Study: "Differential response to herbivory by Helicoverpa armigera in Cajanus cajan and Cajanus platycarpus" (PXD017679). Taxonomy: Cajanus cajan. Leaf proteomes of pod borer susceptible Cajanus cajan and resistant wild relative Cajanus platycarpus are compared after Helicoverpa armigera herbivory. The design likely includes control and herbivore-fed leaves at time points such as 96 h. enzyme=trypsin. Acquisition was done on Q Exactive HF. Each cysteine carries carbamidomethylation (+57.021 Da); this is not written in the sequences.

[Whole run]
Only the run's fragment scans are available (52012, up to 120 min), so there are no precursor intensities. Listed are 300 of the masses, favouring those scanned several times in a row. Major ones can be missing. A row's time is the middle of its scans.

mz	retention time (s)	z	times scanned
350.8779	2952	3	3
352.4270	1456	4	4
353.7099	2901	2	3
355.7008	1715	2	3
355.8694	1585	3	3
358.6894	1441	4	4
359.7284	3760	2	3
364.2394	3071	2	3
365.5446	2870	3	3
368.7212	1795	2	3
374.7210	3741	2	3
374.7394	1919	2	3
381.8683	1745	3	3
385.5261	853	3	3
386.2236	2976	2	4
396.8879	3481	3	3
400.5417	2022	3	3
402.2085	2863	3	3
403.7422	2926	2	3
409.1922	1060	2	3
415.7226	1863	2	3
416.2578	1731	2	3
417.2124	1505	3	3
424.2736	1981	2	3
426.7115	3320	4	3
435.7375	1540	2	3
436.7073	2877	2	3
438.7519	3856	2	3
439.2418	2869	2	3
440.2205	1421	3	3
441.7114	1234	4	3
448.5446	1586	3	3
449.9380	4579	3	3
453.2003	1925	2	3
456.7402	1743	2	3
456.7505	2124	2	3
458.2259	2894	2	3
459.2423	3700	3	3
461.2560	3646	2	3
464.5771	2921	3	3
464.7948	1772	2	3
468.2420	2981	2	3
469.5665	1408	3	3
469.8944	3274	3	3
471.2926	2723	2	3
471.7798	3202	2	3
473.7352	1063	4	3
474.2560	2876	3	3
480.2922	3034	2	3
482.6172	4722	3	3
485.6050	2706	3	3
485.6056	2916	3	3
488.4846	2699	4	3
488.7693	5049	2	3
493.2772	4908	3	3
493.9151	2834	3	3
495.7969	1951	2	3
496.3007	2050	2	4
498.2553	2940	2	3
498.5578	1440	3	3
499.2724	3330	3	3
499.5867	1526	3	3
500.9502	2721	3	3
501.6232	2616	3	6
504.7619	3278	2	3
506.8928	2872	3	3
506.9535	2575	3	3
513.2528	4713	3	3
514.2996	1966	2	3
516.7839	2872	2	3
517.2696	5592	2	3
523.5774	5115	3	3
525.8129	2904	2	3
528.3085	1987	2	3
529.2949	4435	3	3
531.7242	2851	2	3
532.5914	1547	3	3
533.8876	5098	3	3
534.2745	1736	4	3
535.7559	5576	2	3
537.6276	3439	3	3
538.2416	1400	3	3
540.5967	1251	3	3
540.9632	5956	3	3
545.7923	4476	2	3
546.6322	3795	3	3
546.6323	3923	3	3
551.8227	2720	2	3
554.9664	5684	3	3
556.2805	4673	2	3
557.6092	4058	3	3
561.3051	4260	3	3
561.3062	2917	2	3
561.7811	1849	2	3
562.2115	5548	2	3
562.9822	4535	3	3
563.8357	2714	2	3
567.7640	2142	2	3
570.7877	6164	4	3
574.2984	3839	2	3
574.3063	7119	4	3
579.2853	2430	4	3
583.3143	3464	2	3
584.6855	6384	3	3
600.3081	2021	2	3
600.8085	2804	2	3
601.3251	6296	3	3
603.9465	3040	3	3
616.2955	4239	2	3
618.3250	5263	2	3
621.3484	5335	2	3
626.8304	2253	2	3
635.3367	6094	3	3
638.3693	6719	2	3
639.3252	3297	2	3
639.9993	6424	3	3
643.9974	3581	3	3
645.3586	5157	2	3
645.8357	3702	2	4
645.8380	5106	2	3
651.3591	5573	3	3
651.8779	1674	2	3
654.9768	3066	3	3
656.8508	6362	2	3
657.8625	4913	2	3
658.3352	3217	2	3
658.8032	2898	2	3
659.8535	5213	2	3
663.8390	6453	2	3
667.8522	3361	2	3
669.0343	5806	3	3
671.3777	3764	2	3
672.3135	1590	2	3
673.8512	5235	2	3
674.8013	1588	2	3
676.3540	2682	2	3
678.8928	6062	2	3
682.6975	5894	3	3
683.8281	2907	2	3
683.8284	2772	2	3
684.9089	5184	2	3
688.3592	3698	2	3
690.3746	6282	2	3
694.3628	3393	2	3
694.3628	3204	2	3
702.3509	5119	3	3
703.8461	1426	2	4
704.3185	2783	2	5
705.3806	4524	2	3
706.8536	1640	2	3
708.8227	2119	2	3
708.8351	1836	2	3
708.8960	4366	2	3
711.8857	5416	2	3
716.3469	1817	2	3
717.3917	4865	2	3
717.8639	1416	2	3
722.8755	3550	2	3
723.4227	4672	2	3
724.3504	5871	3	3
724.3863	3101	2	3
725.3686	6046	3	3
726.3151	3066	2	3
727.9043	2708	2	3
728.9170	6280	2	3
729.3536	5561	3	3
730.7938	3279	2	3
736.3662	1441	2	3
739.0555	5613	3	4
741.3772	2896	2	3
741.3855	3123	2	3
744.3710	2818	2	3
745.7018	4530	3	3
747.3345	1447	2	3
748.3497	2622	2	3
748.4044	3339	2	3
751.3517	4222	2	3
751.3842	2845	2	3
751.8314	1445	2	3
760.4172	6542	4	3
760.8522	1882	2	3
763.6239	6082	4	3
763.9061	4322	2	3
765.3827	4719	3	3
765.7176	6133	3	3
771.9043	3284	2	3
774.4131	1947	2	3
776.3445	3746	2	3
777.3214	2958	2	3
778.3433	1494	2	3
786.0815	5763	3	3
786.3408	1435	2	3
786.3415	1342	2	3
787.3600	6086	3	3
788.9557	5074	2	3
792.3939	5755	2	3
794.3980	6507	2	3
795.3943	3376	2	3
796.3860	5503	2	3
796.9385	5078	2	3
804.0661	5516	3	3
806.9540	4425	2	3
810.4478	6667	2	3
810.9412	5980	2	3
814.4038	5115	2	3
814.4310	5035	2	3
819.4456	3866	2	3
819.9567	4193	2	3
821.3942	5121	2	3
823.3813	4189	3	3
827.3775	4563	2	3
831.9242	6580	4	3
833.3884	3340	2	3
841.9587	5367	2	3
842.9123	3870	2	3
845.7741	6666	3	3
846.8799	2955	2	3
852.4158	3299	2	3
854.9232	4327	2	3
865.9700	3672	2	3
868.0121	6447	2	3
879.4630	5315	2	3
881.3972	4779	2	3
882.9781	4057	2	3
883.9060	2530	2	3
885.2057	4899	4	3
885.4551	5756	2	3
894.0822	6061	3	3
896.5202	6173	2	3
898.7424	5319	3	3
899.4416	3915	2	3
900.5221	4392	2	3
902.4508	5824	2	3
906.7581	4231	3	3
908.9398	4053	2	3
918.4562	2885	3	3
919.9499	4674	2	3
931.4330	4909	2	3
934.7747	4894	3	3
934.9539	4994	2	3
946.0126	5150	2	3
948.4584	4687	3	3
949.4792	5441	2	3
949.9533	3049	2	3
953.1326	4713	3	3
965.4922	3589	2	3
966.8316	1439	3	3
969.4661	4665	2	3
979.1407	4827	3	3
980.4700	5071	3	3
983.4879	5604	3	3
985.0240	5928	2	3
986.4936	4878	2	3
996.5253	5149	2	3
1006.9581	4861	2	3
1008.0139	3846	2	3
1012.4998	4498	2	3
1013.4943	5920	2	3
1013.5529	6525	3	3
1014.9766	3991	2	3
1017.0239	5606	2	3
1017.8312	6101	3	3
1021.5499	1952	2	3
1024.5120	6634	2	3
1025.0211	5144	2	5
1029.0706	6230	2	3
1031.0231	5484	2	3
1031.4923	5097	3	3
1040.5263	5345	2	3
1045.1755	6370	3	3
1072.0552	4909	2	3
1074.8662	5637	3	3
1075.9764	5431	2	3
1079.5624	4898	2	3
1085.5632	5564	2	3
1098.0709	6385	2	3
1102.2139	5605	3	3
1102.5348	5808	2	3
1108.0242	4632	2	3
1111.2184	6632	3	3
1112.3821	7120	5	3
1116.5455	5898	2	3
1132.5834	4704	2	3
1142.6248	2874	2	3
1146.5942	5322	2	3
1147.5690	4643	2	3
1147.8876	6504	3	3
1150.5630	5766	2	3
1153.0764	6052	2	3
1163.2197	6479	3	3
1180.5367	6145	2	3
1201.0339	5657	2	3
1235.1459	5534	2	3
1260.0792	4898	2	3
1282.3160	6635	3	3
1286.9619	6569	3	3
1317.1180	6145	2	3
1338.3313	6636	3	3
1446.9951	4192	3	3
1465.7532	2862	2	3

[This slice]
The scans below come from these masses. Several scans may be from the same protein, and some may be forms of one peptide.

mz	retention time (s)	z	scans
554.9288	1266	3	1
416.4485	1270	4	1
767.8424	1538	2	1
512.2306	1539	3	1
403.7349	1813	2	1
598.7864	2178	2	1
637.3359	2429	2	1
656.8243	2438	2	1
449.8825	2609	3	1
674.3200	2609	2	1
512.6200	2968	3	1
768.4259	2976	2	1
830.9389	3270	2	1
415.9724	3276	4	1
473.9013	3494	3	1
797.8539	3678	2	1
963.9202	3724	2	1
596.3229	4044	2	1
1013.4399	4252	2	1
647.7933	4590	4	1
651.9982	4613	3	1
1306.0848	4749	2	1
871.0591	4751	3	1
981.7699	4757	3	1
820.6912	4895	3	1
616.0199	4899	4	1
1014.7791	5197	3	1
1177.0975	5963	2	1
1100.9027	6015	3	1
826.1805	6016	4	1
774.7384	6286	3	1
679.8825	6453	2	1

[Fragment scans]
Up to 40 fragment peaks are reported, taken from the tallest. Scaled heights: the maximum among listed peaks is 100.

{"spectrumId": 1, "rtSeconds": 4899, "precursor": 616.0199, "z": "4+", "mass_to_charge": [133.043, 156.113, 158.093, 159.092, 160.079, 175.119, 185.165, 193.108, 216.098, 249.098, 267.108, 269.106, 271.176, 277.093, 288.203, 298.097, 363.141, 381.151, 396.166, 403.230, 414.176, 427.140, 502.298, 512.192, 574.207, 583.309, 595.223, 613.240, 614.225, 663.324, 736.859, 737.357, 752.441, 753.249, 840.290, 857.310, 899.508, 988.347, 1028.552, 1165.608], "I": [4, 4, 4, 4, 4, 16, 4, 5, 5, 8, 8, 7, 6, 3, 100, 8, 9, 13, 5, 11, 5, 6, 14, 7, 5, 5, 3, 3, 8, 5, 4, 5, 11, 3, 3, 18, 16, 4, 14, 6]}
Ranking: {"NEHMTEDMFCHEFHLVDLR isolated at M+1": "very high"}
Source protein: GDP-mannose 3,5-epimerase 2 (KK1_011074, A0A151TXQ6)
Ion assignments: [(288.20, "y2"), (857.31, "b7"), (175.12, "y1"), (899.51, "y7"), (502.30, "y4"), (1028.55, "y8"), (381.15, "b3"), (752.44, "y6"), (403.23, "y3"), (363.14, "b3-H2O"), (249.10, "EH-H2O internal"), (267.11, "EH internal"), (298.10, "CH internal"), (269.11, "HM internal"), (512.19, "b4"), (427.14, "CHE internal"), (271.18, "y2-NH3"), (1165.61, "y9"), (737.36, "y11^2+ isotope"), (663.32, "y10^2+"), (414.18, "HEF internal"), (574.21, "FCHE internal"), (216.10, "a2"), (583.31, "y9^2+"), (396.17, "HEF-H2O internal"), (158.09, "y1-NH3"), (988.35, "b8"), (736.86, "y11^2+"), (133.04, "Imm-C(cam)"), (840.29, "b7-NH3"), (613.24, "b5"), (595.22, "b5-H2O")]

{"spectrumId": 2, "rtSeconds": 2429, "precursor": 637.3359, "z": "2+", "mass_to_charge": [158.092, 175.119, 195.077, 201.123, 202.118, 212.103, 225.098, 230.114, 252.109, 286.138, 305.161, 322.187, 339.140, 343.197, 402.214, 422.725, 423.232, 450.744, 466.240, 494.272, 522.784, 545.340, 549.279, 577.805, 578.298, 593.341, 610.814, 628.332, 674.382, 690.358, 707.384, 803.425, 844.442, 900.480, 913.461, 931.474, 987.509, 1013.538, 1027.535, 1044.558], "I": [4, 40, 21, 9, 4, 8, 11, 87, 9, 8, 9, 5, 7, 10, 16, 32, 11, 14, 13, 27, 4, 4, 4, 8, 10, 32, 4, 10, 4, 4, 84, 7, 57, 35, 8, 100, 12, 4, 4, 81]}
Ranking: {"TQLSHNVATFR": "very high"}
Source protein: NADH-cytochrome b5 reductase (KK1_034177, A0A151RP50)
Ion assignments: [(931.47, "y8"), (230.11, "b2"), (707.38, "y6"), (1044.56, "y9"), (844.44, "y7"), (175.12, "y1"), (422.73, "y7^2+"), (593.34, "y5"), (494.27, "y4"), (466.24, "y8^2+"), (225.10, "SH internal"), (423.23, "y3"), (628.33, "precursor-H2O^2+"), (343.20, "b3"), (578.30, "y10-NH3^2+"), (305.16, "y2-NH3"), (201.12, "LS internal"), (252.11, "HN internal"), (212.10, "b2-H2O"), (577.81, "y10-H2O^2+"), (913.46, "y8-H2O"), (339.14, "SHN internal"), (322.19, "y2"), (158.09, "y1-NH3"), (202.12, "a2"), (690.36, "y6-NH3"), (549.28, "b5-H2O"), (522.78, "y9^2+"), (1027.54, "y9-NH3")]

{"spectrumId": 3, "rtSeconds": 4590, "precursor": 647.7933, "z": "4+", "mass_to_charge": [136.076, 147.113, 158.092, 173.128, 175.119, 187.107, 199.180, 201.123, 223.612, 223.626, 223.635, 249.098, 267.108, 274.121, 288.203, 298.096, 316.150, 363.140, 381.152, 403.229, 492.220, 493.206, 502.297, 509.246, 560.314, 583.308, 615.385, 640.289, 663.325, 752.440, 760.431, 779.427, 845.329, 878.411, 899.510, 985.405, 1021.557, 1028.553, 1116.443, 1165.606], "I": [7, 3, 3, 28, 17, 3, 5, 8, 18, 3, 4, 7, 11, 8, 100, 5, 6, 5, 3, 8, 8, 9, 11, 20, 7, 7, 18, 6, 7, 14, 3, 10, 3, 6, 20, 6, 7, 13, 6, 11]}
Ranking: {"KNEHMTEDMFCHEFHLVDLR": "very high"}
Source protein: GDP-mannose 3,5-epimerase 2 (KK1_011074, A0A151TXQ6)
Ion assignments: [(288.20, "y2"), (899.51, "y7"), (509.25, "b4"), (615.39, "y5"), (175.12, "y1"), (752.44, "y6"), (1028.55, "y8"), (502.30, "y4"), (267.11, "EH internal"), (1165.61, "y9"), (493.21, "b8^2+"), (403.23, "y3"), (492.22, "b4-NH3"), (663.33, "y10^2+"), (249.10, "EH-H2O internal"), (583.31, "y9^2+"), (640.29, "b5"), (1116.44, "b9"), (985.41, "b8"), (363.14, "NEH-H2O internal"), (298.10, "CH internal"), (381.15, "NEH internal"), (845.33, "b13^2+"), (158.09, "y1-NH3")]

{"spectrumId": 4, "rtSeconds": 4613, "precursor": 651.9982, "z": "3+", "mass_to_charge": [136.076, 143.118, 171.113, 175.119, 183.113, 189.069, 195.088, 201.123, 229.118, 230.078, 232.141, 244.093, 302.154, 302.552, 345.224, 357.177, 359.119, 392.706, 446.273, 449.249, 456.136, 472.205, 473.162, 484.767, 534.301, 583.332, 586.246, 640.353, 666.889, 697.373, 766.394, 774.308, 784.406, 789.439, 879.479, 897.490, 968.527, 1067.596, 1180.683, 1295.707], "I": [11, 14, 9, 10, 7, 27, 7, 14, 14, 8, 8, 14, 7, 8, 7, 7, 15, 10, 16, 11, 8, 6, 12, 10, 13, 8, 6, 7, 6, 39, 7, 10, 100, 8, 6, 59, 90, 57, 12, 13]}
Ranking: {"MGLNDQDIVALSGGHTLGR": "very high"}
Source protein: L-ascorbate peroxidase (KK1_021947, A0A151TMV3)
Ion assignments: [(784.41, "y8"), (968.53, "y10"), (897.49, "y9"), (1067.60, "y11"), (697.37, "y7"), (189.07, "b2"), (446.27, "y4"), (359.12, "DQD internal"), (143.12, "GL-CO internal"), (229.12, "DI internal"), (201.12, "LS internal"), (244.09, "DQ internal"), (1295.71, "y13"), (534.30, "y11^2+"), (1180.68, "y12"), (473.16, "NDQD internal"), (449.25, "y9^2+"), (774.31, "b7"), (175.12, "y1"), (392.71, "y8^2+"), (484.77, "y10^2+"), (171.11, "GL internal"), (232.14, "y2"), (583.33, "y5"), (230.08, "ND internal"), (640.35, "y6"), (357.18, "QDI internal"), (302.15, "b3"), (345.22, "y3"), (766.39, "y8-H2O"), (195.09, "GH internal"), (183.11, "LS-H2O internal"), (879.48, "y9-H2O"), (472.21, "DQDI internal")]

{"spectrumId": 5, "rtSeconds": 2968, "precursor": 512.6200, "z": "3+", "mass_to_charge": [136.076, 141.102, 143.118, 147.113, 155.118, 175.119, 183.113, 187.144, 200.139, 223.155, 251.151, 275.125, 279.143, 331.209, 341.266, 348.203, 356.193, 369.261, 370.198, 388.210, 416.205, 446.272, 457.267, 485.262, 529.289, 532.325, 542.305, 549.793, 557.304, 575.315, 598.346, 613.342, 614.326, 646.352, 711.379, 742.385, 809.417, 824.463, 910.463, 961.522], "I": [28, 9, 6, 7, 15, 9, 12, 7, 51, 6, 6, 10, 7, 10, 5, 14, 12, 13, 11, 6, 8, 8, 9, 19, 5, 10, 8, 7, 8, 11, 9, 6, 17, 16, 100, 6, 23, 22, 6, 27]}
Ranking: {"NIPIHHIPGPEGVR": "very high"}
Source protein: a variant or close relative of GDP-mannose 3,5-epimerase 2 (KK1_011074, A0A151TXQ6)
Ion assignments: [(711.38, "y7"), (200.14, "a2"), (961.52, "y9"), (824.46, "y8"), (485.26, "PIHH internal"), (614.33, "y6"), (646.35, "y12-NH3^2+"), (348.20, "PIH internal"), (356.19, "y7^2+"), (275.13, "HH internal"), (331.21, "y3"), (175.12, "y1"), (598.35, "PIHHI internal"), (557.30, "y5"), (549.79, "y10^2+"), (388.21, "IHH internal"), (251.15, "IH internal"), (223.16, "IH-CO internal")]

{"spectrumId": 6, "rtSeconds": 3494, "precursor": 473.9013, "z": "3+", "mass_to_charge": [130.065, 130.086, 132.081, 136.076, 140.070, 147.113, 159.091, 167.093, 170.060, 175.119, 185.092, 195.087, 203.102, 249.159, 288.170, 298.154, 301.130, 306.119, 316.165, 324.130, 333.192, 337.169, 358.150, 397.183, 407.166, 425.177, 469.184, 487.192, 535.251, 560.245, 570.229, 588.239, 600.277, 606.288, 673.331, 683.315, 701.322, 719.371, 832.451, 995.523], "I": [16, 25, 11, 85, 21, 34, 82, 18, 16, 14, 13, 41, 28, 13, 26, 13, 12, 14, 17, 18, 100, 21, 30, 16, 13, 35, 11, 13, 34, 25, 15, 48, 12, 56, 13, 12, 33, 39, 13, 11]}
Ranking: {"TEGHYIIASDWK": "very high"}
Source protein: GDP-mannose 3,5-epimerase 2 (KK1_011074, A0A151TXQ6)
Ion assignments: [(333.19, "y2"), (136.08, "Imm-Y"), (159.09, "Imm-W"), (606.29, "y5"), (588.24, "b5"), (195.09, "GH internal"), (719.37, "y6"), (425.18, "b4"), (147.11, "y1"), (535.25, "y4"), (701.32, "b6"), (358.15, "GHY internal"), (203.10, "a2"), (130.09, "y1-NH3"), (560.25, "a5"), (167.09, "GH-CO internal"), (324.13, "EGH internal"), (316.17, "y2-NH3"), (397.18, "a4"), (570.23, "b5-H2O"), (306.12, "EGH-H2O internal"), (487.19, "EGHY internal"), (832.45, "y7"), (407.17, "b4-H2O"), (673.33, "a6"), (683.32, "b6-H2O"), (301.13, "HY internal"), (995.52, "y8")]

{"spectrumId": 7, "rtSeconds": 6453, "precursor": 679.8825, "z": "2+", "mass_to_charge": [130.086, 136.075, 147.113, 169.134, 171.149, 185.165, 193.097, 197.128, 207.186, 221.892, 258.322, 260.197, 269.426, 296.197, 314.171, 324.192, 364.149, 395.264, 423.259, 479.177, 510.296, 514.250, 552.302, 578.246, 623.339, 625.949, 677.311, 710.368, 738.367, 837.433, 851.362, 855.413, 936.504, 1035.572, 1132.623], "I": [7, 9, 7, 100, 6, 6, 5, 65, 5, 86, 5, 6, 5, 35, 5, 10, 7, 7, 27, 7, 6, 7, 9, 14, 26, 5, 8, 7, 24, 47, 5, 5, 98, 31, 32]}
Ranking: {"[+42.0106]-ALPVVVDAEYLK": "very high"}
Source protein: L-ascorbate peroxidase (KK1_021947, A0A151TMV3)
Ion assignments: [(169.13, "PV-CO internal"), (936.50, "b9"), (197.13, "PV internal"), (837.43, "y7"), (296.20, "a3"), (1132.62, "y10"), (1035.57, "y9"), (423.26, "b4"), (623.34, "y5"), (738.37, "y6"), (324.19, "b3"), (552.30, "y4"), (136.08, "Imm-Y"), (395.26, "a4"), (147.11, "y1"), (364.15, "AEY internal"), (130.09, "y1-NH3"), (479.18, "DAEY internal"), (260.20, "y2"), (510.30, "PVVVD internal"), (314.17, "VVD internal")]

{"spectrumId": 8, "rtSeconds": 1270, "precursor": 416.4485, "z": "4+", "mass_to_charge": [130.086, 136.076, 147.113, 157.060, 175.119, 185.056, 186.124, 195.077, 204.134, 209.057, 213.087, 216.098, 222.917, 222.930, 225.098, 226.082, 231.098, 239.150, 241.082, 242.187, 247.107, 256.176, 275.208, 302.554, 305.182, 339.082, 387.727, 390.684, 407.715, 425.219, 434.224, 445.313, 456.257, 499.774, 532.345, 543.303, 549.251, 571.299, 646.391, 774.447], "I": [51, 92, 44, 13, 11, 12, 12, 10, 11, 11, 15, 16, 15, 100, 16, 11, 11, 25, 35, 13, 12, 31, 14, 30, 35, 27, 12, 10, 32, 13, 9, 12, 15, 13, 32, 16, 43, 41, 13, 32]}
Ranking: {"NEEEYSHGANSGLKK": "very high"}
Source protein: L-ascorbate peroxidase (KK1_021947, A0A151TMV3)
Ion assignments: [(136.08, "Imm-Y"), (130.09, "y1-NH3"), (147.11, "y1"), (532.35, "y5"), (774.45, "y8"), (216.10, "a2"), (456.26, "y9^2+"), (275.21, "y2"), (646.39, "y6"), (499.77, "y10^2+"), (445.31, "y4"), (387.73, "y8^2+"), (226.08, "b2-H2O")]

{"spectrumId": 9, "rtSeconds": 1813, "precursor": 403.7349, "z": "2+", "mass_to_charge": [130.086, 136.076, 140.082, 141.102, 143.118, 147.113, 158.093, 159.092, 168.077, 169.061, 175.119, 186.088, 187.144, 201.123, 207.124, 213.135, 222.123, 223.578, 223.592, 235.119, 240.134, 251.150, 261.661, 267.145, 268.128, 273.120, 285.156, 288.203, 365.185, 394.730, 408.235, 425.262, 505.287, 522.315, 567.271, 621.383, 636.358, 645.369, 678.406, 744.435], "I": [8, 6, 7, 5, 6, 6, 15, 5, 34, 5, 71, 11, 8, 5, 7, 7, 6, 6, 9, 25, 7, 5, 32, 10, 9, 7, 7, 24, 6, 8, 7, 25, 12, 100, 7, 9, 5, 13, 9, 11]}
Ranking: {"QGVPHLR": "very high"}
Source protein: L-ascorbate peroxidase (KK1_021947, A0A151TMV3)
Ion assignments: [(522.32, "y4"), (175.12, "y1"), (168.08, "b2-H2O"), (261.66, "y4^2+"), (235.12, "PH internal"), (425.26, "y3"), (288.20, "y2"), (158.09, "a2"), (505.29, "y4-NH3"), (186.09, "b2"), (267.15, "b3-H2O"), (268.13, "b3-NH3"), (621.38, "y5"), (678.41, "y6"), (394.73, "precursor-H2O^2+"), (408.24, "y3-NH3"), (285.16, "b3"), (207.12, "PH-CO internal"), (365.19, "b4-NH3"), (251.15, "HL internal"), (169.06, "b2-NH3")]

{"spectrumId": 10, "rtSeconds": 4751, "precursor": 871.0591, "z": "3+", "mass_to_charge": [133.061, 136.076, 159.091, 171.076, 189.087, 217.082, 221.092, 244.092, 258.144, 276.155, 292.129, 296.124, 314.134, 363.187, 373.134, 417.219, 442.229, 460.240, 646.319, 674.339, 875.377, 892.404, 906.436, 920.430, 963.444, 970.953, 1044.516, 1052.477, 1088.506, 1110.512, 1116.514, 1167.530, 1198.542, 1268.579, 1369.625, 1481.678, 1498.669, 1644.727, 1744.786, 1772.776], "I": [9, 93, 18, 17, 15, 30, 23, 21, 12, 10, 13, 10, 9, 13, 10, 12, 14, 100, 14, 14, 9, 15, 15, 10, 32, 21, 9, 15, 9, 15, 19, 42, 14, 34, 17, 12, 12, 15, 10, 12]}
Ranking: {"TDYGAYTYENLEREPYWPSEK": "very high"}
Source protein: GDP-mannose 3,5-epimerase 2 (KK1_011074, A0A151TXQ6)
Ion assignments: [(460.24, "y4"), (136.08, "Imm-Y"), (217.08, "b2"), (221.09, "YG internal"), (244.09, "EN internal"), (970.95, "y15^2+"), (1116.51, "y18^2+"), (159.09, "Imm-W"), (906.44, "y7"), (189.09, "a2"), (1052.48, "y16^2+"), (646.32, "y5"), (442.23, "y4-H2O"), (292.13, "YGA internal"), (363.19, "y3"), (258.14, "y2-H2O"), (276.16, "y2"), (920.43, "y14^2+"), (296.12, "PSE-H2O internal"), (314.13, "PSE internal")]

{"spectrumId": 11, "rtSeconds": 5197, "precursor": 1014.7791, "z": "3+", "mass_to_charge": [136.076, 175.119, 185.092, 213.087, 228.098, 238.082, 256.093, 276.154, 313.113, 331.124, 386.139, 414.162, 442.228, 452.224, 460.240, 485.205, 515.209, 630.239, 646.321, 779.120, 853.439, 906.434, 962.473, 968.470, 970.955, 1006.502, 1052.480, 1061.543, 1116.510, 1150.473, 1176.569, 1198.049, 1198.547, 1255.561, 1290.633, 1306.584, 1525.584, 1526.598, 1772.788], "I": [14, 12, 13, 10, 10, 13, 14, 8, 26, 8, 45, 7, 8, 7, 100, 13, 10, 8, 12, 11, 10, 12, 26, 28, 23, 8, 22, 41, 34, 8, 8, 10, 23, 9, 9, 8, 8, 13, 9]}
Compared with scan 10, the neutral mass is about 431.16 Da heavier. The peaks in common include scan 10's y2, y4, y5, y7, y15^2+, y16^2+ and y18^2+.
Ranking: {"[+42.0106]-GSSGTTDYGAYTYENLEREPYWPSEK": "high"}
Source protein: GDP-mannose 3,5-epimerase 2 (KK1_011074, A0A151TXQ6)
Ion assignments: [(460.24, "y4"), (1116.51, "y18^2+"), (313.11, "b4-H2O"), (970.96, "y15^2+"), (1198.55, "y19^2+ isotope"), (1052.48, "y16^2+"), (256.09, "b3-H2O"), (136.08, "Imm-Y"), (185.09, "PS internal"), (646.32, "y5"), (906.43, "y7"), (1198.05, "y19^2+"), (515.21, "b6-H2O"), (1255.56, "y20^2+"), (630.24, "b7-H2O"), (276.15, "y2"), (442.23, "y4-H2O"), (331.12, "b4"), (414.16, "b5-H2O")]

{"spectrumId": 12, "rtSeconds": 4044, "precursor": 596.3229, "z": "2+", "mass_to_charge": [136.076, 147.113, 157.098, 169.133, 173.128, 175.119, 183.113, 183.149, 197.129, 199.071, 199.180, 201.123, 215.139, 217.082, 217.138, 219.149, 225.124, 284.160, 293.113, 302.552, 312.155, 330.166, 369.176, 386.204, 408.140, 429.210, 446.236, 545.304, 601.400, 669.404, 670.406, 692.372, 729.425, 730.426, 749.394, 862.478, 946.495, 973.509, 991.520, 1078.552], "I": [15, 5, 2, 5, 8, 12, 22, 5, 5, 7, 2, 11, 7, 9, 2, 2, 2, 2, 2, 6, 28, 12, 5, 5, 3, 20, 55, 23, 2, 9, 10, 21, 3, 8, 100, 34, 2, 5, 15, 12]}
Ranking: {"LSELGFVPSSR": "very high"}
Source protein: L-ascorbate peroxidase (KK1_021947, A0A151TMV3)
Ion assignments: [(749.39, "y7"), (446.24, "y4"), (862.48, "y8"), (312.16, "b3-H2O"), (545.30, "y5"), (183.11, "b2-H2O"), (692.37, "y6"), (429.21, "y4-NH3"), (991.52, "y9"), (1078.55, "y10"), (330.17, "b3"), (175.12, "y1"), (201.12, "b2"), (217.08, "SE internal"), (173.13, "a2"), (199.07, "SE-H2O internal"), (197.13, "VP internal"), (169.13, "VP-CO internal"), (973.51, "y9-H2O"), (284.16, "VPS internal")]

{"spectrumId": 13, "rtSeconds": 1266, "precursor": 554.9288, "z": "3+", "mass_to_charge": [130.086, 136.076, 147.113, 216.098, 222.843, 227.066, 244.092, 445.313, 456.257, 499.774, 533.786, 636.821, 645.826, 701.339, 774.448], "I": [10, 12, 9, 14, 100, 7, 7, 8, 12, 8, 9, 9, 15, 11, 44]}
Same neutral mass as scan 8, in a different charge state and at about the same time. Recurring here: scan 8's y1, y4, y8, y9^2+ and y10^2+.
Ranking: {"NEEEYSHGANSGLKK": "very high"}
Source protein: L-ascorbate peroxidase (KK1_021947, A0A151TMV3)
Ion assignments: [(774.45, "y8"), (645.83, "y12^2+"), (216.10, "a2"), (456.26, "y9^2+"), (136.08, "Imm-Y"), (701.34, "y13-H2O^2+"), (130.09, "y1-NH3"), (147.11, "y1"), (636.82, "y12-H2O^2+"), (499.77, "y10^2+"), (445.31, "y4"), (244.09, "b2"), (227.07, "b2-NH3")]

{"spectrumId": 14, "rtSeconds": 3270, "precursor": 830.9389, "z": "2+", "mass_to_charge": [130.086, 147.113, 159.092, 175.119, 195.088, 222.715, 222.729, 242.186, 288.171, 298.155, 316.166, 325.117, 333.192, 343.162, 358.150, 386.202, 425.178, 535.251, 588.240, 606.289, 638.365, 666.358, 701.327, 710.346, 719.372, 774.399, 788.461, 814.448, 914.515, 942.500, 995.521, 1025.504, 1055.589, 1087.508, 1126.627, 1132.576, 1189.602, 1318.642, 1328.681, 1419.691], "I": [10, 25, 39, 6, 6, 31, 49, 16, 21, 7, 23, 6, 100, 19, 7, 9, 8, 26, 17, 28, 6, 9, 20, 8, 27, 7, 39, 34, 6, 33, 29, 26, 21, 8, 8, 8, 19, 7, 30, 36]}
Relative to scan 6, this peptide measures about 241.18 Da heavier. The peaks in common include that scan's y1, y2, y4, y5, y6 and y8. Moved by the same mass: scan 6's b4 to 666.36 (b6 here), b6 to 942.50 (b8 here).
Ranking: {"LKTEGHYIIASDWK": "very high"}
Source protein: GDP-mannose 3,5-epimerase 2 (KK1_011074, A0A151TXQ6)
Ion assignments: [(333.19, "y2"), (159.09, "Imm-W"), (1419.69, "y12"), (814.45, "y7-H2O"), (942.50, "b8"), (1328.68, "b12"), (995.52, "y8"), (606.29, "y5"), (719.37, "y6"), (535.25, "y4"), (147.11, "y1"), (316.17, "y2-NH3"), (1055.59, "b9"), (1189.60, "y10"), (242.19, "b2"), (130.09, "y1-NH3"), (666.36, "b6"), (710.35, "y12^2+"), (1132.58, "y9"), (1126.63, "b10"), (425.18, "TEGH internal"), (774.40, "y13^2+"), (1318.64, "y11"), (358.15, "GHY internal"), (638.37, "a6"), (914.52, "a8"), (195.09, "GH internal")]

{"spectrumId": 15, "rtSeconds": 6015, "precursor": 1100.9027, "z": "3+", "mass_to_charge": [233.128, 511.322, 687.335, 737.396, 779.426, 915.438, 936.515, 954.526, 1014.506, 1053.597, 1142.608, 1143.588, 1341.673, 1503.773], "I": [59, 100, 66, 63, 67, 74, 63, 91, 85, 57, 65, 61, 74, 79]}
Ranking: {"GKDSLGEEVVKPYTPTTLDTDVGYFELVVK isolated at M+1": "low"}
Source protein: NADH-cytochrome b5 reductase (KK1_034177, A0A151RP50), if the peptide is right
Ion assignments: [(954.53, "y8"), (1014.51, "b10"), (1503.77, "b14"), (915.44, "b9"), (687.34, "b7"), (1142.61, "b11"), (936.52, "y8-H2O"), (1143.59, "y20^2+"), (1053.60, "y9")]

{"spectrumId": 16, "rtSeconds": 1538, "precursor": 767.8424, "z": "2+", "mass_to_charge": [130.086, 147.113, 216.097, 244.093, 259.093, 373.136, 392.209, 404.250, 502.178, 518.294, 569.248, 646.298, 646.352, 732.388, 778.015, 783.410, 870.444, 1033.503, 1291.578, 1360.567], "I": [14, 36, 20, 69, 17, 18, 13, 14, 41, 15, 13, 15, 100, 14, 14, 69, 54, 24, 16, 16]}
Against scan 13, this peptide measures about 128.09 Da lighter. The peaks in common include that scan's b2 and y1. Moved by the same mass, divided by the ion's charge: that scan's y8 to 646.35 (y7 here), y9^2+ to 392.21 (y8^2+ here).
Ranking: {"NEEEYSHGANSGLK": "very high"}
Source protein: L-ascorbate peroxidase (KK1_021947, A0A151TMV3)
Ion assignments: [(646.35, "y7"), (244.09, "b2"), (783.41, "y8"), (870.44, "y9"), (502.18, "b4"), (147.11, "y1"), (1033.50, "y10"), (216.10, "a2"), (373.14, "b3"), (259.09, "EE internal"), (518.29, "y5"), (646.30, "y12^2+"), (130.09, "y1-NH3"), (404.25, "y4"), (392.21, "y8^2+")]

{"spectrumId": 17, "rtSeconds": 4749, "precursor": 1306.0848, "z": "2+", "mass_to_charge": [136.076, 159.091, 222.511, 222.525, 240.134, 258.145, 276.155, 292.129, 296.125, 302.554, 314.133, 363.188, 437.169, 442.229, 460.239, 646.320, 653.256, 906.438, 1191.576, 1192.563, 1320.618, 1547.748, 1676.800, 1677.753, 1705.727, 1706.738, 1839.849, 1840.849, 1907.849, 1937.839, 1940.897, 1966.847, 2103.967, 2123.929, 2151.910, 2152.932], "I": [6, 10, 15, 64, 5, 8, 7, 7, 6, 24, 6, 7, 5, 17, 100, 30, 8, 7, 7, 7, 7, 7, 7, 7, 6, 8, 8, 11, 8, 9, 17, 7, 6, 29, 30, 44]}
The same neutral mass as scan 10, in a different charge state and at about the same time. Recurring here: scan 10's y2, y3, y4, y5 and y7.
Ranking: {"TDYGAYTYENLEREPYWPSEK": "very high"}
Source protein: GDP-mannose 3,5-epimerase 2 (KK1_011074, A0A151TXQ6)
Ion assignments: [(460.24, "y4"), (646.32, "y5"), (2151.91, "b17"), (2123.93, "a17"), (442.23, "y4-H2O"), (1940.90, "y15"), (1840.85, "y14 isotope"), (159.09, "Imm-W"), (258.15, "y2-H2O"), (1706.74, "b14 isotope"), (653.26, "b6-H2O"), (1839.85, "y14"), (906.44, "y7"), (276.16, "y2"), (1191.58, "y9"), (363.19, "y3"), (1547.75, "y12"), (1320.62, "y10"), (292.13, "YGA internal"), (1676.80, "y13"), (314.13, "PSE internal"), (1705.73, "b14"), (136.08, "Imm-Y"), (2103.97, "y16"), (296.13, "PSE-H2O internal"), (437.17, "b4")]

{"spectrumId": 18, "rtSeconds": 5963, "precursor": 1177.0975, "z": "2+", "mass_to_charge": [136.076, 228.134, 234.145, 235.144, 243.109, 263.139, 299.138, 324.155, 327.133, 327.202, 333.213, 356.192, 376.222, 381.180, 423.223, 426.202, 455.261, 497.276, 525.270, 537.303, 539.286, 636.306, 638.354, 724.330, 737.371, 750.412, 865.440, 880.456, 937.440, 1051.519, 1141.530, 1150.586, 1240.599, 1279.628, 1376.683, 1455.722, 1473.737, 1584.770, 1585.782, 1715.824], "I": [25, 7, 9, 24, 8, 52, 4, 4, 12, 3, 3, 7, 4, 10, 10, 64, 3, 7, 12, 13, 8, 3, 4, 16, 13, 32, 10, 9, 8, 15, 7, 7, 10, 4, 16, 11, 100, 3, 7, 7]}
Ranking: {"VYYVLNQPPEVWDGGVGFVSK": "very high"}
Source protein: NADH-cytochrome b5 reductase (KK1_034177, A0A151RP50)
Ion assignments: [(1473.74, "y14"), (426.20, "b3"), (263.14, "b2"), (750.41, "y8"), (136.08, "Imm-Y"), (235.14, "a2"), (1376.68, "y13"), (724.33, "PPEVWD internal"), (1051.52, "y10"), (737.37, "y14^2+"), (537.30, "y5"), (525.27, "b4"), (327.13, "YY internal"), (1455.72, "y14-H2O"), (865.44, "y9"), (423.22, "PPEV internal"), (880.46, "b7"), (234.15, "y2"), (243.11, "NQ internal"), (539.29, "YYVL internal"), (497.28, "a4"), (1715.82, "y16"), (356.19, "LNQ internal"), (1150.59, "y11"), (228.13, "LN internal"), (299.14, "YY-CO internal"), (324.16, "PPE internal"), (638.35, "b5"), (376.22, "YVL internal"), (1279.63, "y12"), (327.20, "VLN internal"), (333.21, "y3"), (455.26, "VLNQ internal"), (1584.77, "y15-NH3")]

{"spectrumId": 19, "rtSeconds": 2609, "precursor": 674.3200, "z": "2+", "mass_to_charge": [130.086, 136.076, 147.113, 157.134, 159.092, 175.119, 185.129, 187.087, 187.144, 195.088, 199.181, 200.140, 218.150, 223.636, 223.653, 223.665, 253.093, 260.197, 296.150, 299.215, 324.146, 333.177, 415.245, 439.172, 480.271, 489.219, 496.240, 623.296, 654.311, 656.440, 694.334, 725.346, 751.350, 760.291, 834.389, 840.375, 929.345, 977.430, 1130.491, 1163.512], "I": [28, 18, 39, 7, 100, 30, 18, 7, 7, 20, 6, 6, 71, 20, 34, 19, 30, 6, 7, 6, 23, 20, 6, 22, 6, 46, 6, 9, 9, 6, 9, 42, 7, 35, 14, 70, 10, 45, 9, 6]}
Ranking: {"LAWHDAGTYDAK": "very high"}
Source protein: L-ascorbate peroxidase (KK1_021947, A0A151TMV3)
Ion assignments: [(159.09, "Imm-W"), (218.15, "y2"), (840.38, "y8"), (489.22, "y9^2+"), (977.43, "y9"), (725.35, "y7"), (147.11, "y1"), (253.09, "HD internal"), (130.09, "y1-NH3"), (324.15, "WH internal"), (439.17, "WHD internal"), (333.18, "y3"), (136.08, "Imm-Y"), (185.13, "b2"), (834.39, "b8-H2O"), (694.33, "b6"), (654.31, "y6"), (1130.49, "b10"), (623.30, "b5"), (751.35, "b7"), (157.13, "a2"), (296.15, "WH-CO internal"), (200.14, "y2-H2O"), (496.24, "y4"), (1163.51, "y10")]

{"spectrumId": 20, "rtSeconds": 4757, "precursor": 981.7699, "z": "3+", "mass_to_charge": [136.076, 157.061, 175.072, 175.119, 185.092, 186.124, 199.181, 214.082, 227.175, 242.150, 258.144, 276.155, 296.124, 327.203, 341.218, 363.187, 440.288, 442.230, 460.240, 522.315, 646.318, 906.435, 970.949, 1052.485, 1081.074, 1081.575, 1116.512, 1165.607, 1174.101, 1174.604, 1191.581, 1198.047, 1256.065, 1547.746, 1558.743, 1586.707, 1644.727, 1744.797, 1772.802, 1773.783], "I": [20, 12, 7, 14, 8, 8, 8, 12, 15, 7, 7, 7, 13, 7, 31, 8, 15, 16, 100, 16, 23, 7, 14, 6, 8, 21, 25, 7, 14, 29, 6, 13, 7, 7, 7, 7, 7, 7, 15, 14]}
Relative to scan 10, this peptide measures about 332.13 Da heavier. The peaks in common include scan 10's y2, y3, y4, y5, y7, y15^2+, y16^2+ and y18^2+.
Ranking: {"SSGTTDYGAYTYENLEREPYWPSEK": "very high"}
Source protein: GDP-mannose 3,5-epimerase 2 (KK1_011074, A0A151TXQ6)
Ion assignments: [(460.24, "y4"), (1116.51, "y18^2+"), (646.32, "y5"), (136.08, "Imm-Y"), (442.23, "y4-H2O"), (970.95, "y15^2+"), (1198.05, "y19^2+"), (157.06, "b2-H2O"), (214.08, "b3-H2O"), (363.19, "y3"), (185.09, "PS internal"), (175.07, "b2"), (1547.75, "y12"), (276.16, "y2"), (906.44, "y7"), (258.14, "y2-H2O"), (1052.49, "y16^2+"), (1191.58, "y9")]

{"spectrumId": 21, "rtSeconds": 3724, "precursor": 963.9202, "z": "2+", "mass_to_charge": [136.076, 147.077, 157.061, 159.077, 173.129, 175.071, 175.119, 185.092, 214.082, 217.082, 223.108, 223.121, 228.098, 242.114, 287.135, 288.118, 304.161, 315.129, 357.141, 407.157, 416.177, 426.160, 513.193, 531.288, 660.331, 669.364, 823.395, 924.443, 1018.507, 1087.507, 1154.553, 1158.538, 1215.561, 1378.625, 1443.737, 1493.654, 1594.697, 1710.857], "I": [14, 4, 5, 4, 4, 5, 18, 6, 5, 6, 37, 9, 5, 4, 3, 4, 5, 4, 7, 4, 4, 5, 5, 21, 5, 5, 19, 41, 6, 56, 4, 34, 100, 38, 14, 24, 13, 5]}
Against scan 20, the neutral mass is about 1016.46 Da lighter. Recurring here: scan 20's b2. Moved by the same mass: that scan's y9 to 175.12 (y1 here), y12 to 531.29 (y4 here).
Ranking: {"SSGTTDYGAYTYENLER": "very high"}
Source protein: GDP-mannose 3,5-epimerase 2 (KK1_011074, A0A151TXQ6)
Ion assignments: [(1215.56, "y10"), (1087.51, "y8"), (924.44, "y7"), (1378.63, "y11"), (1158.54, "y9"), (1493.65, "y12"), (531.29, "y4"), (823.40, "y6"), (175.12, "y1"), (136.08, "Imm-Y"), (1594.70, "y13"), (217.08, "TD internal"), (214.08, "b3-H2O"), (157.06, "b2-H2O"), (660.33, "y5"), (304.16, "y2"), (175.07, "b2"), (147.08, "a2"), (159.08, "GT internal"), (407.16, "YEN internal"), (416.18, "b5-H2O"), (315.13, "b4-H2O"), (287.14, "y2-NH3")]

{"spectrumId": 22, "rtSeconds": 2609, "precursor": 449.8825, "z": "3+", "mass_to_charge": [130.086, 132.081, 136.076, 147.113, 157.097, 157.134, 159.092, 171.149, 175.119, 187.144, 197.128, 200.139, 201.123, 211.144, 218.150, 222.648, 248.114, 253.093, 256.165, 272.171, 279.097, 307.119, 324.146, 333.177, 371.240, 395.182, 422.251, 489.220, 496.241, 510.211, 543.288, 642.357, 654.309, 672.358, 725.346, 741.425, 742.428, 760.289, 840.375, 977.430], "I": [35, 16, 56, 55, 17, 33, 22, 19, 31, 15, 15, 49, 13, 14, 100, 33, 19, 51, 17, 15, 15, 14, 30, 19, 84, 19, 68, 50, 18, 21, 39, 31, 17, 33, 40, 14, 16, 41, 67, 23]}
The same neutral mass as scan 19, at another charge and at about the same time. Recurring here: scan 19's y2, y3, y4, y6, y7, y8, y9 and y9^2+.
Ranking: {"LAWHDAGTYDAK": "very high"}
Source protein: L-ascorbate peroxidase (KK1_021947, A0A151TMV3)
Ion assignments: [(218.15, "y2"), (840.38, "y8"), (136.08, "Imm-Y"), (147.11, "y1"), (253.09, "HD internal"), (489.22, "y9^2+"), (200.14, "y2-H2O"), (725.35, "y7"), (130.09, "y1-NH3"), (157.13, "a2"), (324.15, "WH internal"), (977.43, "y9"), (159.09, "Imm-W"), (510.21, "AWHD internal"), (395.18, "AWH internal"), (333.18, "y3"), (496.24, "y4"), (654.31, "y6"), (279.10, "YD internal"), (201.12, "y2-NH3")]

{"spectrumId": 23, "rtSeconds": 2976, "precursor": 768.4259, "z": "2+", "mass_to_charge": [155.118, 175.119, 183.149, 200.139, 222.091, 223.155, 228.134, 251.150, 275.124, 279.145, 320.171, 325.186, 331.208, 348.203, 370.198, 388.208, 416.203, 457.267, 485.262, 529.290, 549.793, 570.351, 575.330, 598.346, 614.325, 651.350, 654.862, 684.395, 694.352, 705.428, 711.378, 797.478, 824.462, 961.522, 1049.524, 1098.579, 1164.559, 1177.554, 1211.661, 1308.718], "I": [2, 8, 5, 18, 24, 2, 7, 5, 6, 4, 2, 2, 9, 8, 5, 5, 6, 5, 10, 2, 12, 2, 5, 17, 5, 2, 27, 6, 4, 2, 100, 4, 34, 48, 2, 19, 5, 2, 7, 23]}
The same neutral mass as scan 5, in a different charge state and at about the same time. The peaks in common include that scan's y1, y3, y6, y7, y8, y9 and y10^2+.
Ranking: {"NIPIHHIPGPEGVR": "very high"}
Source protein: a variant or close relative of GDP-mannose 3,5-epimerase 2 (KK1_011074, A0A151TXQ6)
Ion assignments: [(711.38, "y7"), (961.52, "y9"), (824.46, "y8"), (654.86, "y12^2+"), (1308.72, "y12"), (1098.58, "y10"), (200.14, "a2"), (598.35, "PIHHI internal"), (549.79, "y10^2+"), (485.26, "PIHH internal"), (331.21, "y3"), (348.20, "PIH internal"), (175.12, "y1"), (228.13, "b2"), (1211.66, "y11"), (275.12, "HH internal"), (388.21, "IHH internal"), (614.33, "y6"), (251.15, "IH internal"), (575.33, "b5"), (694.35, "y7-NH3"), (223.16, "IH-CO internal"), (325.19, "b3")]

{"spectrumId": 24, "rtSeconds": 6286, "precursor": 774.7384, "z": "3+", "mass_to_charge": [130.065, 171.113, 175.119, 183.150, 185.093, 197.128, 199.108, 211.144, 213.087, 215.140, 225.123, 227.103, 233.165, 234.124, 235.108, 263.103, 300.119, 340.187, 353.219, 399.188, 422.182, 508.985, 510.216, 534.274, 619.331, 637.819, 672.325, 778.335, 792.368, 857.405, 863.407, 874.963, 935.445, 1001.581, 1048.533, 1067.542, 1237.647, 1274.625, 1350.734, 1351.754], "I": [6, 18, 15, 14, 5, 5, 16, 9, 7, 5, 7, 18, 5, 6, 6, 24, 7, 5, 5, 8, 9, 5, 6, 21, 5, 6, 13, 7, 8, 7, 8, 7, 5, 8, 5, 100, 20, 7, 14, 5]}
Ranking: {"FDLPTPDSVLGLPIGQHISCR": "high"}
Source protein: NADH-cytochrome b5 reductase (KK1_034177, A0A151RP50)
Ion assignments: [(1067.54, "y9"), (263.10, "b2"), (534.27, "y9^2+"), (1237.65, "y11"), (171.11, "LG internal"), (199.11, "PT internal"), (175.12, "y1"), (183.15, "LP-CO internal"), (1350.73, "y12"), (672.33, "y5"), (211.14, "LP internal"), (422.18, "y3"), (399.19, "PDSV internal"), (300.12, "PDS internal"), (857.41, "y7"), (874.96, "y16^2+"), (213.09, "PD internal"), (235.11, "a2"), (619.33, "y11^2+"), (185.09, "PD-CO internal")]

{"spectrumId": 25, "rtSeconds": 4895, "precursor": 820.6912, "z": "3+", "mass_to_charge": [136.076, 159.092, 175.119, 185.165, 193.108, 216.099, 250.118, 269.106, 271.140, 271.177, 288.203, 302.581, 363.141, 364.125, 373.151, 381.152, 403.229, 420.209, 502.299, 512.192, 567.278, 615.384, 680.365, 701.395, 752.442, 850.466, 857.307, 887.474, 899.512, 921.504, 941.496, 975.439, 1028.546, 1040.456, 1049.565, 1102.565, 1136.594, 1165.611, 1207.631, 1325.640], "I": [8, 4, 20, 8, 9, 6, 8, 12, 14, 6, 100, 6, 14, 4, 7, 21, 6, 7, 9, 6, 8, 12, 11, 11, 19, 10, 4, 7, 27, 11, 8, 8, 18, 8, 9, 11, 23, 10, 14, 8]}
Against scan 3, the neutral mass is about 128.09 Da lighter. The peaks in common include that scan's y2, y3, y4, y5, y6, y7, y8 and y9. Shifted by that mass: scan 3's b4 to 381.15 (b3 here), b5 to 512.19 (b4 here), b8 to 857.31 (b7 here).
Ranking: {"NEHMTEDMFCHEFHLVDLR": "very high"}
Source protein: GDP-mannose 3,5-epimerase 2 (KK1_011074, A0A151TXQ6)
Ion assignments: [(288.20, "y2"), (899.51, "y7"), (381.15, "b3"), (175.12, "y1"), (752.44, "y6"), (1028.55, "y8"), (363.14, "b3-H2O"), (615.38, "y5"), (269.11, "HM internal"), (1165.61, "y9"), (502.30, "y4"), (1325.64, "y10"), (1040.46, "y16^2+"), (271.18, "y2-NH3"), (512.19, "b4"), (403.23, "y3"), (216.10, "a2"), (857.31, "b7"), (364.13, "b3-NH3")]

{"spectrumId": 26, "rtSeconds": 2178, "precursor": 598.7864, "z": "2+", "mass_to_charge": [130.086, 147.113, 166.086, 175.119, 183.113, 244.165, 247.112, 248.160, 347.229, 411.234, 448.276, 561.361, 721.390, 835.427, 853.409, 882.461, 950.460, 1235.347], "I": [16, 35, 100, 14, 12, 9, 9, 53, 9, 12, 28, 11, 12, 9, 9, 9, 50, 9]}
Ranking: {"VM[+15.9949]DNCLTVTK": "very high"}
Source protein: GDP-mannose 3,5-epimerase 2 (KK1_011074, A0A151TXQ6)
Ion assignments: [(248.16, "y2"), (950.46, "y8"), (147.11, "y1"), (448.28, "y4"), (130.09, "y1-NH3"), (721.39, "y6"), (183.11, "b2-CH4SO"), (561.36, "y5"), (835.43, "y7"), (247.11, "b2"), (347.23, "y3")]

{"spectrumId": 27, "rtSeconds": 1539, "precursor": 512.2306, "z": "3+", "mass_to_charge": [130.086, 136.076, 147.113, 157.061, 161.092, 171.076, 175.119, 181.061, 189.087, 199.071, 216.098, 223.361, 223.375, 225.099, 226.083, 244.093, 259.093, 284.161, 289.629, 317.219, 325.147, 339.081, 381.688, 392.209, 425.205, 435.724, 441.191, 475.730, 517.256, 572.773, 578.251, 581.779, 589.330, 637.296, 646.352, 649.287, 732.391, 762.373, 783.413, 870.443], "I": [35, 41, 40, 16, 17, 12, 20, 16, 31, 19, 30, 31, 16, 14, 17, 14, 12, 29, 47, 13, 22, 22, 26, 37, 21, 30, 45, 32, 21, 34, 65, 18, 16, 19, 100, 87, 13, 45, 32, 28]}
The same neutral mass as scan 16, in a different charge state and at about the same time. The peaks in common include scan 16's b2, y1, y7, y8, y8^2+ and y9.
Ranking: {"NEEEYSHGANSGLK": "very high"}
Source protein: L-ascorbate peroxidase (KK1_021947, A0A151TMV3)
Ion assignments: [(646.35, "y7"), (136.08, "Imm-Y"), (147.11, "y1"), (392.21, "y8^2+"), (130.09, "y1-NH3"), (572.77, "y11-H2O^2+"), (783.41, "y8"), (216.10, "a2"), (435.72, "y9^2+"), (870.44, "y9"), (517.26, "y10^2+"), (637.30, "y12-H2O^2+"), (581.78, "y11^2+"), (226.08, "b2-H2O"), (589.33, "y6"), (244.09, "b2"), (225.10, "SH internal"), (317.22, "y3"), (259.09, "EE internal")]

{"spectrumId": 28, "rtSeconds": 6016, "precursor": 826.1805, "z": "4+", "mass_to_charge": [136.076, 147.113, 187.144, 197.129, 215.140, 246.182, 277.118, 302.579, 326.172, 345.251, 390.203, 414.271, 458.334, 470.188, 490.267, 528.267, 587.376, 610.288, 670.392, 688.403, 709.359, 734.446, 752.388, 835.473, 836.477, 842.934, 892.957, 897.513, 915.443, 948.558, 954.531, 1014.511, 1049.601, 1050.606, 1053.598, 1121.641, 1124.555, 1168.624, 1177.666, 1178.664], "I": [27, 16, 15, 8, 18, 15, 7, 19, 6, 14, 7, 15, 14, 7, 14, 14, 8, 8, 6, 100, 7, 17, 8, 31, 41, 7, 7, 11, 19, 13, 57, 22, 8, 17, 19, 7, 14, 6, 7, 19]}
Ranking: {"GKDSLGEEVVKPYTPTTLDTDVGYFELVVK isolated at M+2": "high"}
Source protein: NADH-cytochrome b5 reductase (KK1_034177, A0A151RP50)
Ion assignments: [(954.53, "y8"), (136.08, "Imm-Y"), (1014.51, "b10"), (915.44, "b9"), (1053.60, "y9"), (734.45, "y6"), (147.11, "y1"), (246.18, "y2"), (458.33, "y4"), (490.27, "KPYT internal"), (345.25, "y3"), (528.27, "PTTLD internal"), (897.51, "y7"), (752.39, "b14^2+"), (587.38, "y5"), (892.96, "b17-H2O^2+"), (390.20, "FEL internal"), (1168.62, "y10")]

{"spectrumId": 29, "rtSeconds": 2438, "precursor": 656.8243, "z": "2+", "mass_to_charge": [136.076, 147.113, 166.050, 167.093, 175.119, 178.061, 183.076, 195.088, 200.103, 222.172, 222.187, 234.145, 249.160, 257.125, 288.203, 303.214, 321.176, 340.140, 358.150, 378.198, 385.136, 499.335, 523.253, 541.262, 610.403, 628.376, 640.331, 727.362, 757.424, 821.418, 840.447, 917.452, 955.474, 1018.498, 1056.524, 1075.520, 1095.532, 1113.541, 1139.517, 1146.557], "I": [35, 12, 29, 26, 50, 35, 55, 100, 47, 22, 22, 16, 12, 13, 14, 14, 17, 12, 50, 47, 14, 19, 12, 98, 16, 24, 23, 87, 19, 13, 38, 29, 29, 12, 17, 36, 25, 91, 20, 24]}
Ranking: {"AQGTDISVYGSSK": "very high"}
Source protein: a variant or close relative of GDP-mannose 3,5-epimerase 2 (KK1_011074, A0A151TXQ6)
Ion assignments: [(541.26, "y5"), (1113.54, "y11"), (727.36, "y7"), (183.08, "b2-NH3"), (378.20, "y4"), (200.10, "b2"), (840.45, "y8"), (136.08, "Imm-Y"), (955.47, "y9"), (1095.53, "y11-H2O"), (640.33, "y6"), (321.18, "y3"), (1056.52, "y10"), (234.15, "y2"), (257.13, "b3"), (147.11, "y1"), (523.25, "y5-H2O")]

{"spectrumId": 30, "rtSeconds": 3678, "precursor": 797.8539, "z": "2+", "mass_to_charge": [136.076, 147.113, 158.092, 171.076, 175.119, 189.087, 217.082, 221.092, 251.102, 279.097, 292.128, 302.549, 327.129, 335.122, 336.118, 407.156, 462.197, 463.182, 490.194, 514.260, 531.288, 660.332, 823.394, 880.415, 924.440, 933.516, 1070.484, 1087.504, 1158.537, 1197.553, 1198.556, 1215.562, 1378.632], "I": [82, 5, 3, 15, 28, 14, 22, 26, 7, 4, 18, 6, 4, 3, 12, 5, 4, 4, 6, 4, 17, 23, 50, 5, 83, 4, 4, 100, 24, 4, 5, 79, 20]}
Relative to scan 21, the neutral mass is about 332.13 Da lighter. Recurring here: that scan's y4, y5, y6, y7, y8, y9, y10 and y11.
Ranking: {"TDYGAYTYENLER": "very high"}
Source protein: GDP-mannose 3,5-epimerase 2 (KK1_011074, A0A151TXQ6)
Ion assignments: [(1087.50, "y8"), (924.44, "y7"), (136.08, "Imm-Y"), (1215.56, "y10"), (823.39, "y6"), (175.12, "y1"), (221.09, "YG internal"), (1158.54, "y9"), (660.33, "y5"), (217.08, "b2"), (1378.63, "y11"), (292.13, "YGA internal"), (531.29, "y4"), (189.09, "a2"), (336.12, "DYG internal"), (251.10, "DY-CO internal"), (490.19, "b5-H2O"), (1198.56, "y10-H2O isotope"), (407.16, "YEN internal"), (514.26, "y4-NH3"), (279.10, "DY internal"), (1197.55, "y10-H2O"), (1070.48, "y8-NH3"), (158.09, "y1-NH3")]

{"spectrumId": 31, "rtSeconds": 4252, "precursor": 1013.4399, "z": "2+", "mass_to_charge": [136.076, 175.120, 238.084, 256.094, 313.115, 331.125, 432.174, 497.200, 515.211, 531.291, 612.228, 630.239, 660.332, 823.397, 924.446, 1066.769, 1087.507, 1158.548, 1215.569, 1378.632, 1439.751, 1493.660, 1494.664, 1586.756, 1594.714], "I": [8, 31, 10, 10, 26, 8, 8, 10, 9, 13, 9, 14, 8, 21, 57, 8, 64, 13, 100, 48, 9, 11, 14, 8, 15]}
Relative to scan 21, this peptide measures about 99.04 Da heavier. Recurring here: scan 21's y6, y7, y8, y9, y10, y11, y12 and y13.
Ranking: {"[+42.0106]-GSSGTTDYGAYTYENLER": "very high"}
Source protein: GDP-mannose 3,5-epimerase 2 (KK1_011074, A0A151TXQ6)
Ion assignments: [(1215.57, "y10"), (1087.51, "y8"), (924.45, "y7"), (1378.63, "y11"), (175.12, "y1"), (313.12, "b4-H2O"), (823.40, "y6"), (1594.71, "y13"), (630.24, "b7-H2O"), (1494.66, "y12 isotope"), (531.29, "y4"), (1158.55, "y9"), (1493.66, "y12"), (256.09, "b3-H2O"), (515.21, "b6-H2O"), (136.08, "Imm-Y"), (660.33, "y5"), (432.17, "b5"), (331.13, "b4")]

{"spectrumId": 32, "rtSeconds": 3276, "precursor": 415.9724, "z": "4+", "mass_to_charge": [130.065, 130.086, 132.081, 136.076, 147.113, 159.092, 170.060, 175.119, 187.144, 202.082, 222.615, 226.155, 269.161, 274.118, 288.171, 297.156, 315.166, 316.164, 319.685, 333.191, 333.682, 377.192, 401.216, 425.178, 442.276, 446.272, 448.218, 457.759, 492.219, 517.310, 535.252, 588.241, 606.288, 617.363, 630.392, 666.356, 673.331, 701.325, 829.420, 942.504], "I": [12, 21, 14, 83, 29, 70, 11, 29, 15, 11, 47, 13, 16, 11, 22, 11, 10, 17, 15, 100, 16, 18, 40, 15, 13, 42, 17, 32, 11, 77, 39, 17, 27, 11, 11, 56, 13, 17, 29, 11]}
The same neutral mass as scan 14, at another charge and at about the same time. Shared peaks include scan 14's b6, b8, y1, y2, y4 and y5.
Ranking: {"LKTEGHYIIASDWK": "very high"}
Source protein: GDP-mannose 3,5-epimerase 2 (KK1_011074, A0A151TXQ6)
Ion assignments: [(333.19, "y2"), (136.08, "Imm-Y"), (159.09, "Imm-W"), (666.36, "b6"), (535.25, "y4"), (829.42, "b7"), (147.11, "y1"), (606.29, "y5"), (130.09, "y1-NH3"), (448.22, "y3"), (316.16, "y2-NH3"), (333.68, "b6^2+"), (425.18, "TEGH internal"), (942.50, "b8")]

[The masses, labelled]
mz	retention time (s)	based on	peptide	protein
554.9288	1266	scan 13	NEEEYSHGANSGLKK	L-ascorbate peroxidase (A0A151TMV3)
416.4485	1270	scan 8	NEEEYSHGANSGLKK	L-ascorbate peroxidase (A0A151TMV3)
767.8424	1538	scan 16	NEEEYSHGANSGLK	L-ascorbate peroxidase (A0A151TMV3)
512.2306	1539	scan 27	NEEEYSHGANSGLK	L-ascorbate peroxidase (A0A151TMV3)
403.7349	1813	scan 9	QGVPHLR	L-ascorbate peroxidase (A0A151TMV3)
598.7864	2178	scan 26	VM[+15.9949]DNCLTVTK	GDP-mannose 3,5-epimerase 2 (A0A151TXQ6)
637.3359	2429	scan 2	TQLSHNVATFR	NADH-cytochrome b5 reductase (A0A151RP50)
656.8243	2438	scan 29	AQGTDISVYGSSK	a variant or close relative of GDP-mannose 3,5-epimerase 2 (A0A151TXQ6)
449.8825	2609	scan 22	LAWHDAGTYDAK	L-ascorbate peroxidase (A0A151TMV3)
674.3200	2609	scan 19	LAWHDAGTYDAK	L-ascorbate peroxidase (A0A151TMV3)
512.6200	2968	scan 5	NIPIHHIPGPEGVR	a variant or close relative of GDP-mannose 3,5-epimerase 2 (A0A151TXQ6)
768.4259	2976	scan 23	NIPIHHIPGPEGVR	a variant or close relative of GDP-mannose 3,5-epimerase 2 (A0A151TXQ6)
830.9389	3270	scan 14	LKTEGHYIIASDWK	GDP-mannose 3,5-epimerase 2 (A0A151TXQ6)
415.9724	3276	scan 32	LKTEGHYIIASDWK	GDP-mannose 3,5-epimerase 2 (A0A151TXQ6)
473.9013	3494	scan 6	TEGHYIIASDWK	GDP-mannose 3,5-epimerase 2 (A0A151TXQ6)
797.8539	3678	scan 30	TDYGAYTYENLER	GDP-mannose 3,5-epimerase 2 (A0A151TXQ6)
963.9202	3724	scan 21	SSGTTDYGAYTYENLER	GDP-mannose 3,5-epimerase 2 (A0A151TXQ6)
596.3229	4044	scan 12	LSELGFVPSSR	L-ascorbate peroxidase (A0A151TMV3)
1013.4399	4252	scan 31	[+42.0106]-GSSGTTDYGAYTYENLER	GDP-mannose 3,5-epimerase 2 (A0A151TXQ6)
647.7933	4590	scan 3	KNEHMTEDMFCHEFHLVDLR	GDP-mannose 3,5-epimerase 2 (A0A151TXQ6)
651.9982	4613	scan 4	MGLNDQDIVALSGGHTLGR	L-ascorbate peroxidase (A0A151TMV3)
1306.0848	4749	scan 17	TDYGAYTYENLEREPYWPSEK	GDP-mannose 3,5-epimerase 2 (A0A151TXQ6)
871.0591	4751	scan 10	TDYGAYTYENLEREPYWPSEK	GDP-mannose 3,5-epimerase 2 (A0A151TXQ6)
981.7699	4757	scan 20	SSGTTDYGAYTYENLEREPYWPSEK	GDP-mannose 3,5-epimerase 2 (A0A151TXQ6)
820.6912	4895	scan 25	NEHMTEDMFCHEFHLVDLR	GDP-mannose 3,5-epimerase 2 (A0A151TXQ6)
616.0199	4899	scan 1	NEHMTEDMFCHEFHLVDLR isolated at M+1	GDP-mannose 3,5-epimerase 2 (A0A151TXQ6)
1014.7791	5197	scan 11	[+42.0106]-GSSGTTDYGAYTYENLEREPYWPSEK	GDP-mannose 3,5-epimerase 2 (A0A151TXQ6)
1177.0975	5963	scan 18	VYYVLNQPPEVWDGGVGFVSK	NADH-cytochrome b5 reductase (A0A151RP50)
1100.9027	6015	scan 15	GKDSLGEEVVKPYTPTTLDTDVGYFELVVK isolated at M+1 (uncertain)	NADH-cytochrome b5 reductase (A0A151RP50), if the peptide is right
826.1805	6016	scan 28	GKDSLGEEVVKPYTPTTLDTDVGYFELVVK isolated at M+2	NADH-cytochrome b5 reductase (A0A151RP50)
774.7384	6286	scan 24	FDLPTPDSVLGLPIGQHISCR	NADH-cytochrome b5 reductase (A0A151RP50)
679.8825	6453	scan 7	[+42.0106]-ALPVVVDAEYLK	L-ascorbate peroxidase (A0A151TMV3)

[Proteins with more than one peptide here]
- Scans 1, 3, 5, 6, 10, 11, 14, 17, 20, 21, 23, 25, 26, 29, 30, 31 and 32: 13 peptides of GDP-mannose 3,5-epimerase 2 (KK1_011074, A0A151TXQ6) or of its close relatives.
- Scans 2, 18, 24 and 28: 4 peptides of NADH-cytochrome b5 reductase (KK1_034177, A0A151RP50). These scans cover residues 53-114 and 213-233 of its 278 residues. Scan 15 may belong here too.
- Scans 4, 7, 8, 9, 12, 13, 16, 19, 22 and 27: 7 peptides of L-ascorbate peroxidase (KK1_021947, A0A151TMV3). These scans cover residues 2-13, 38-49, 61-75, 135-141, 147-165 and 240-250 of its 287 residues.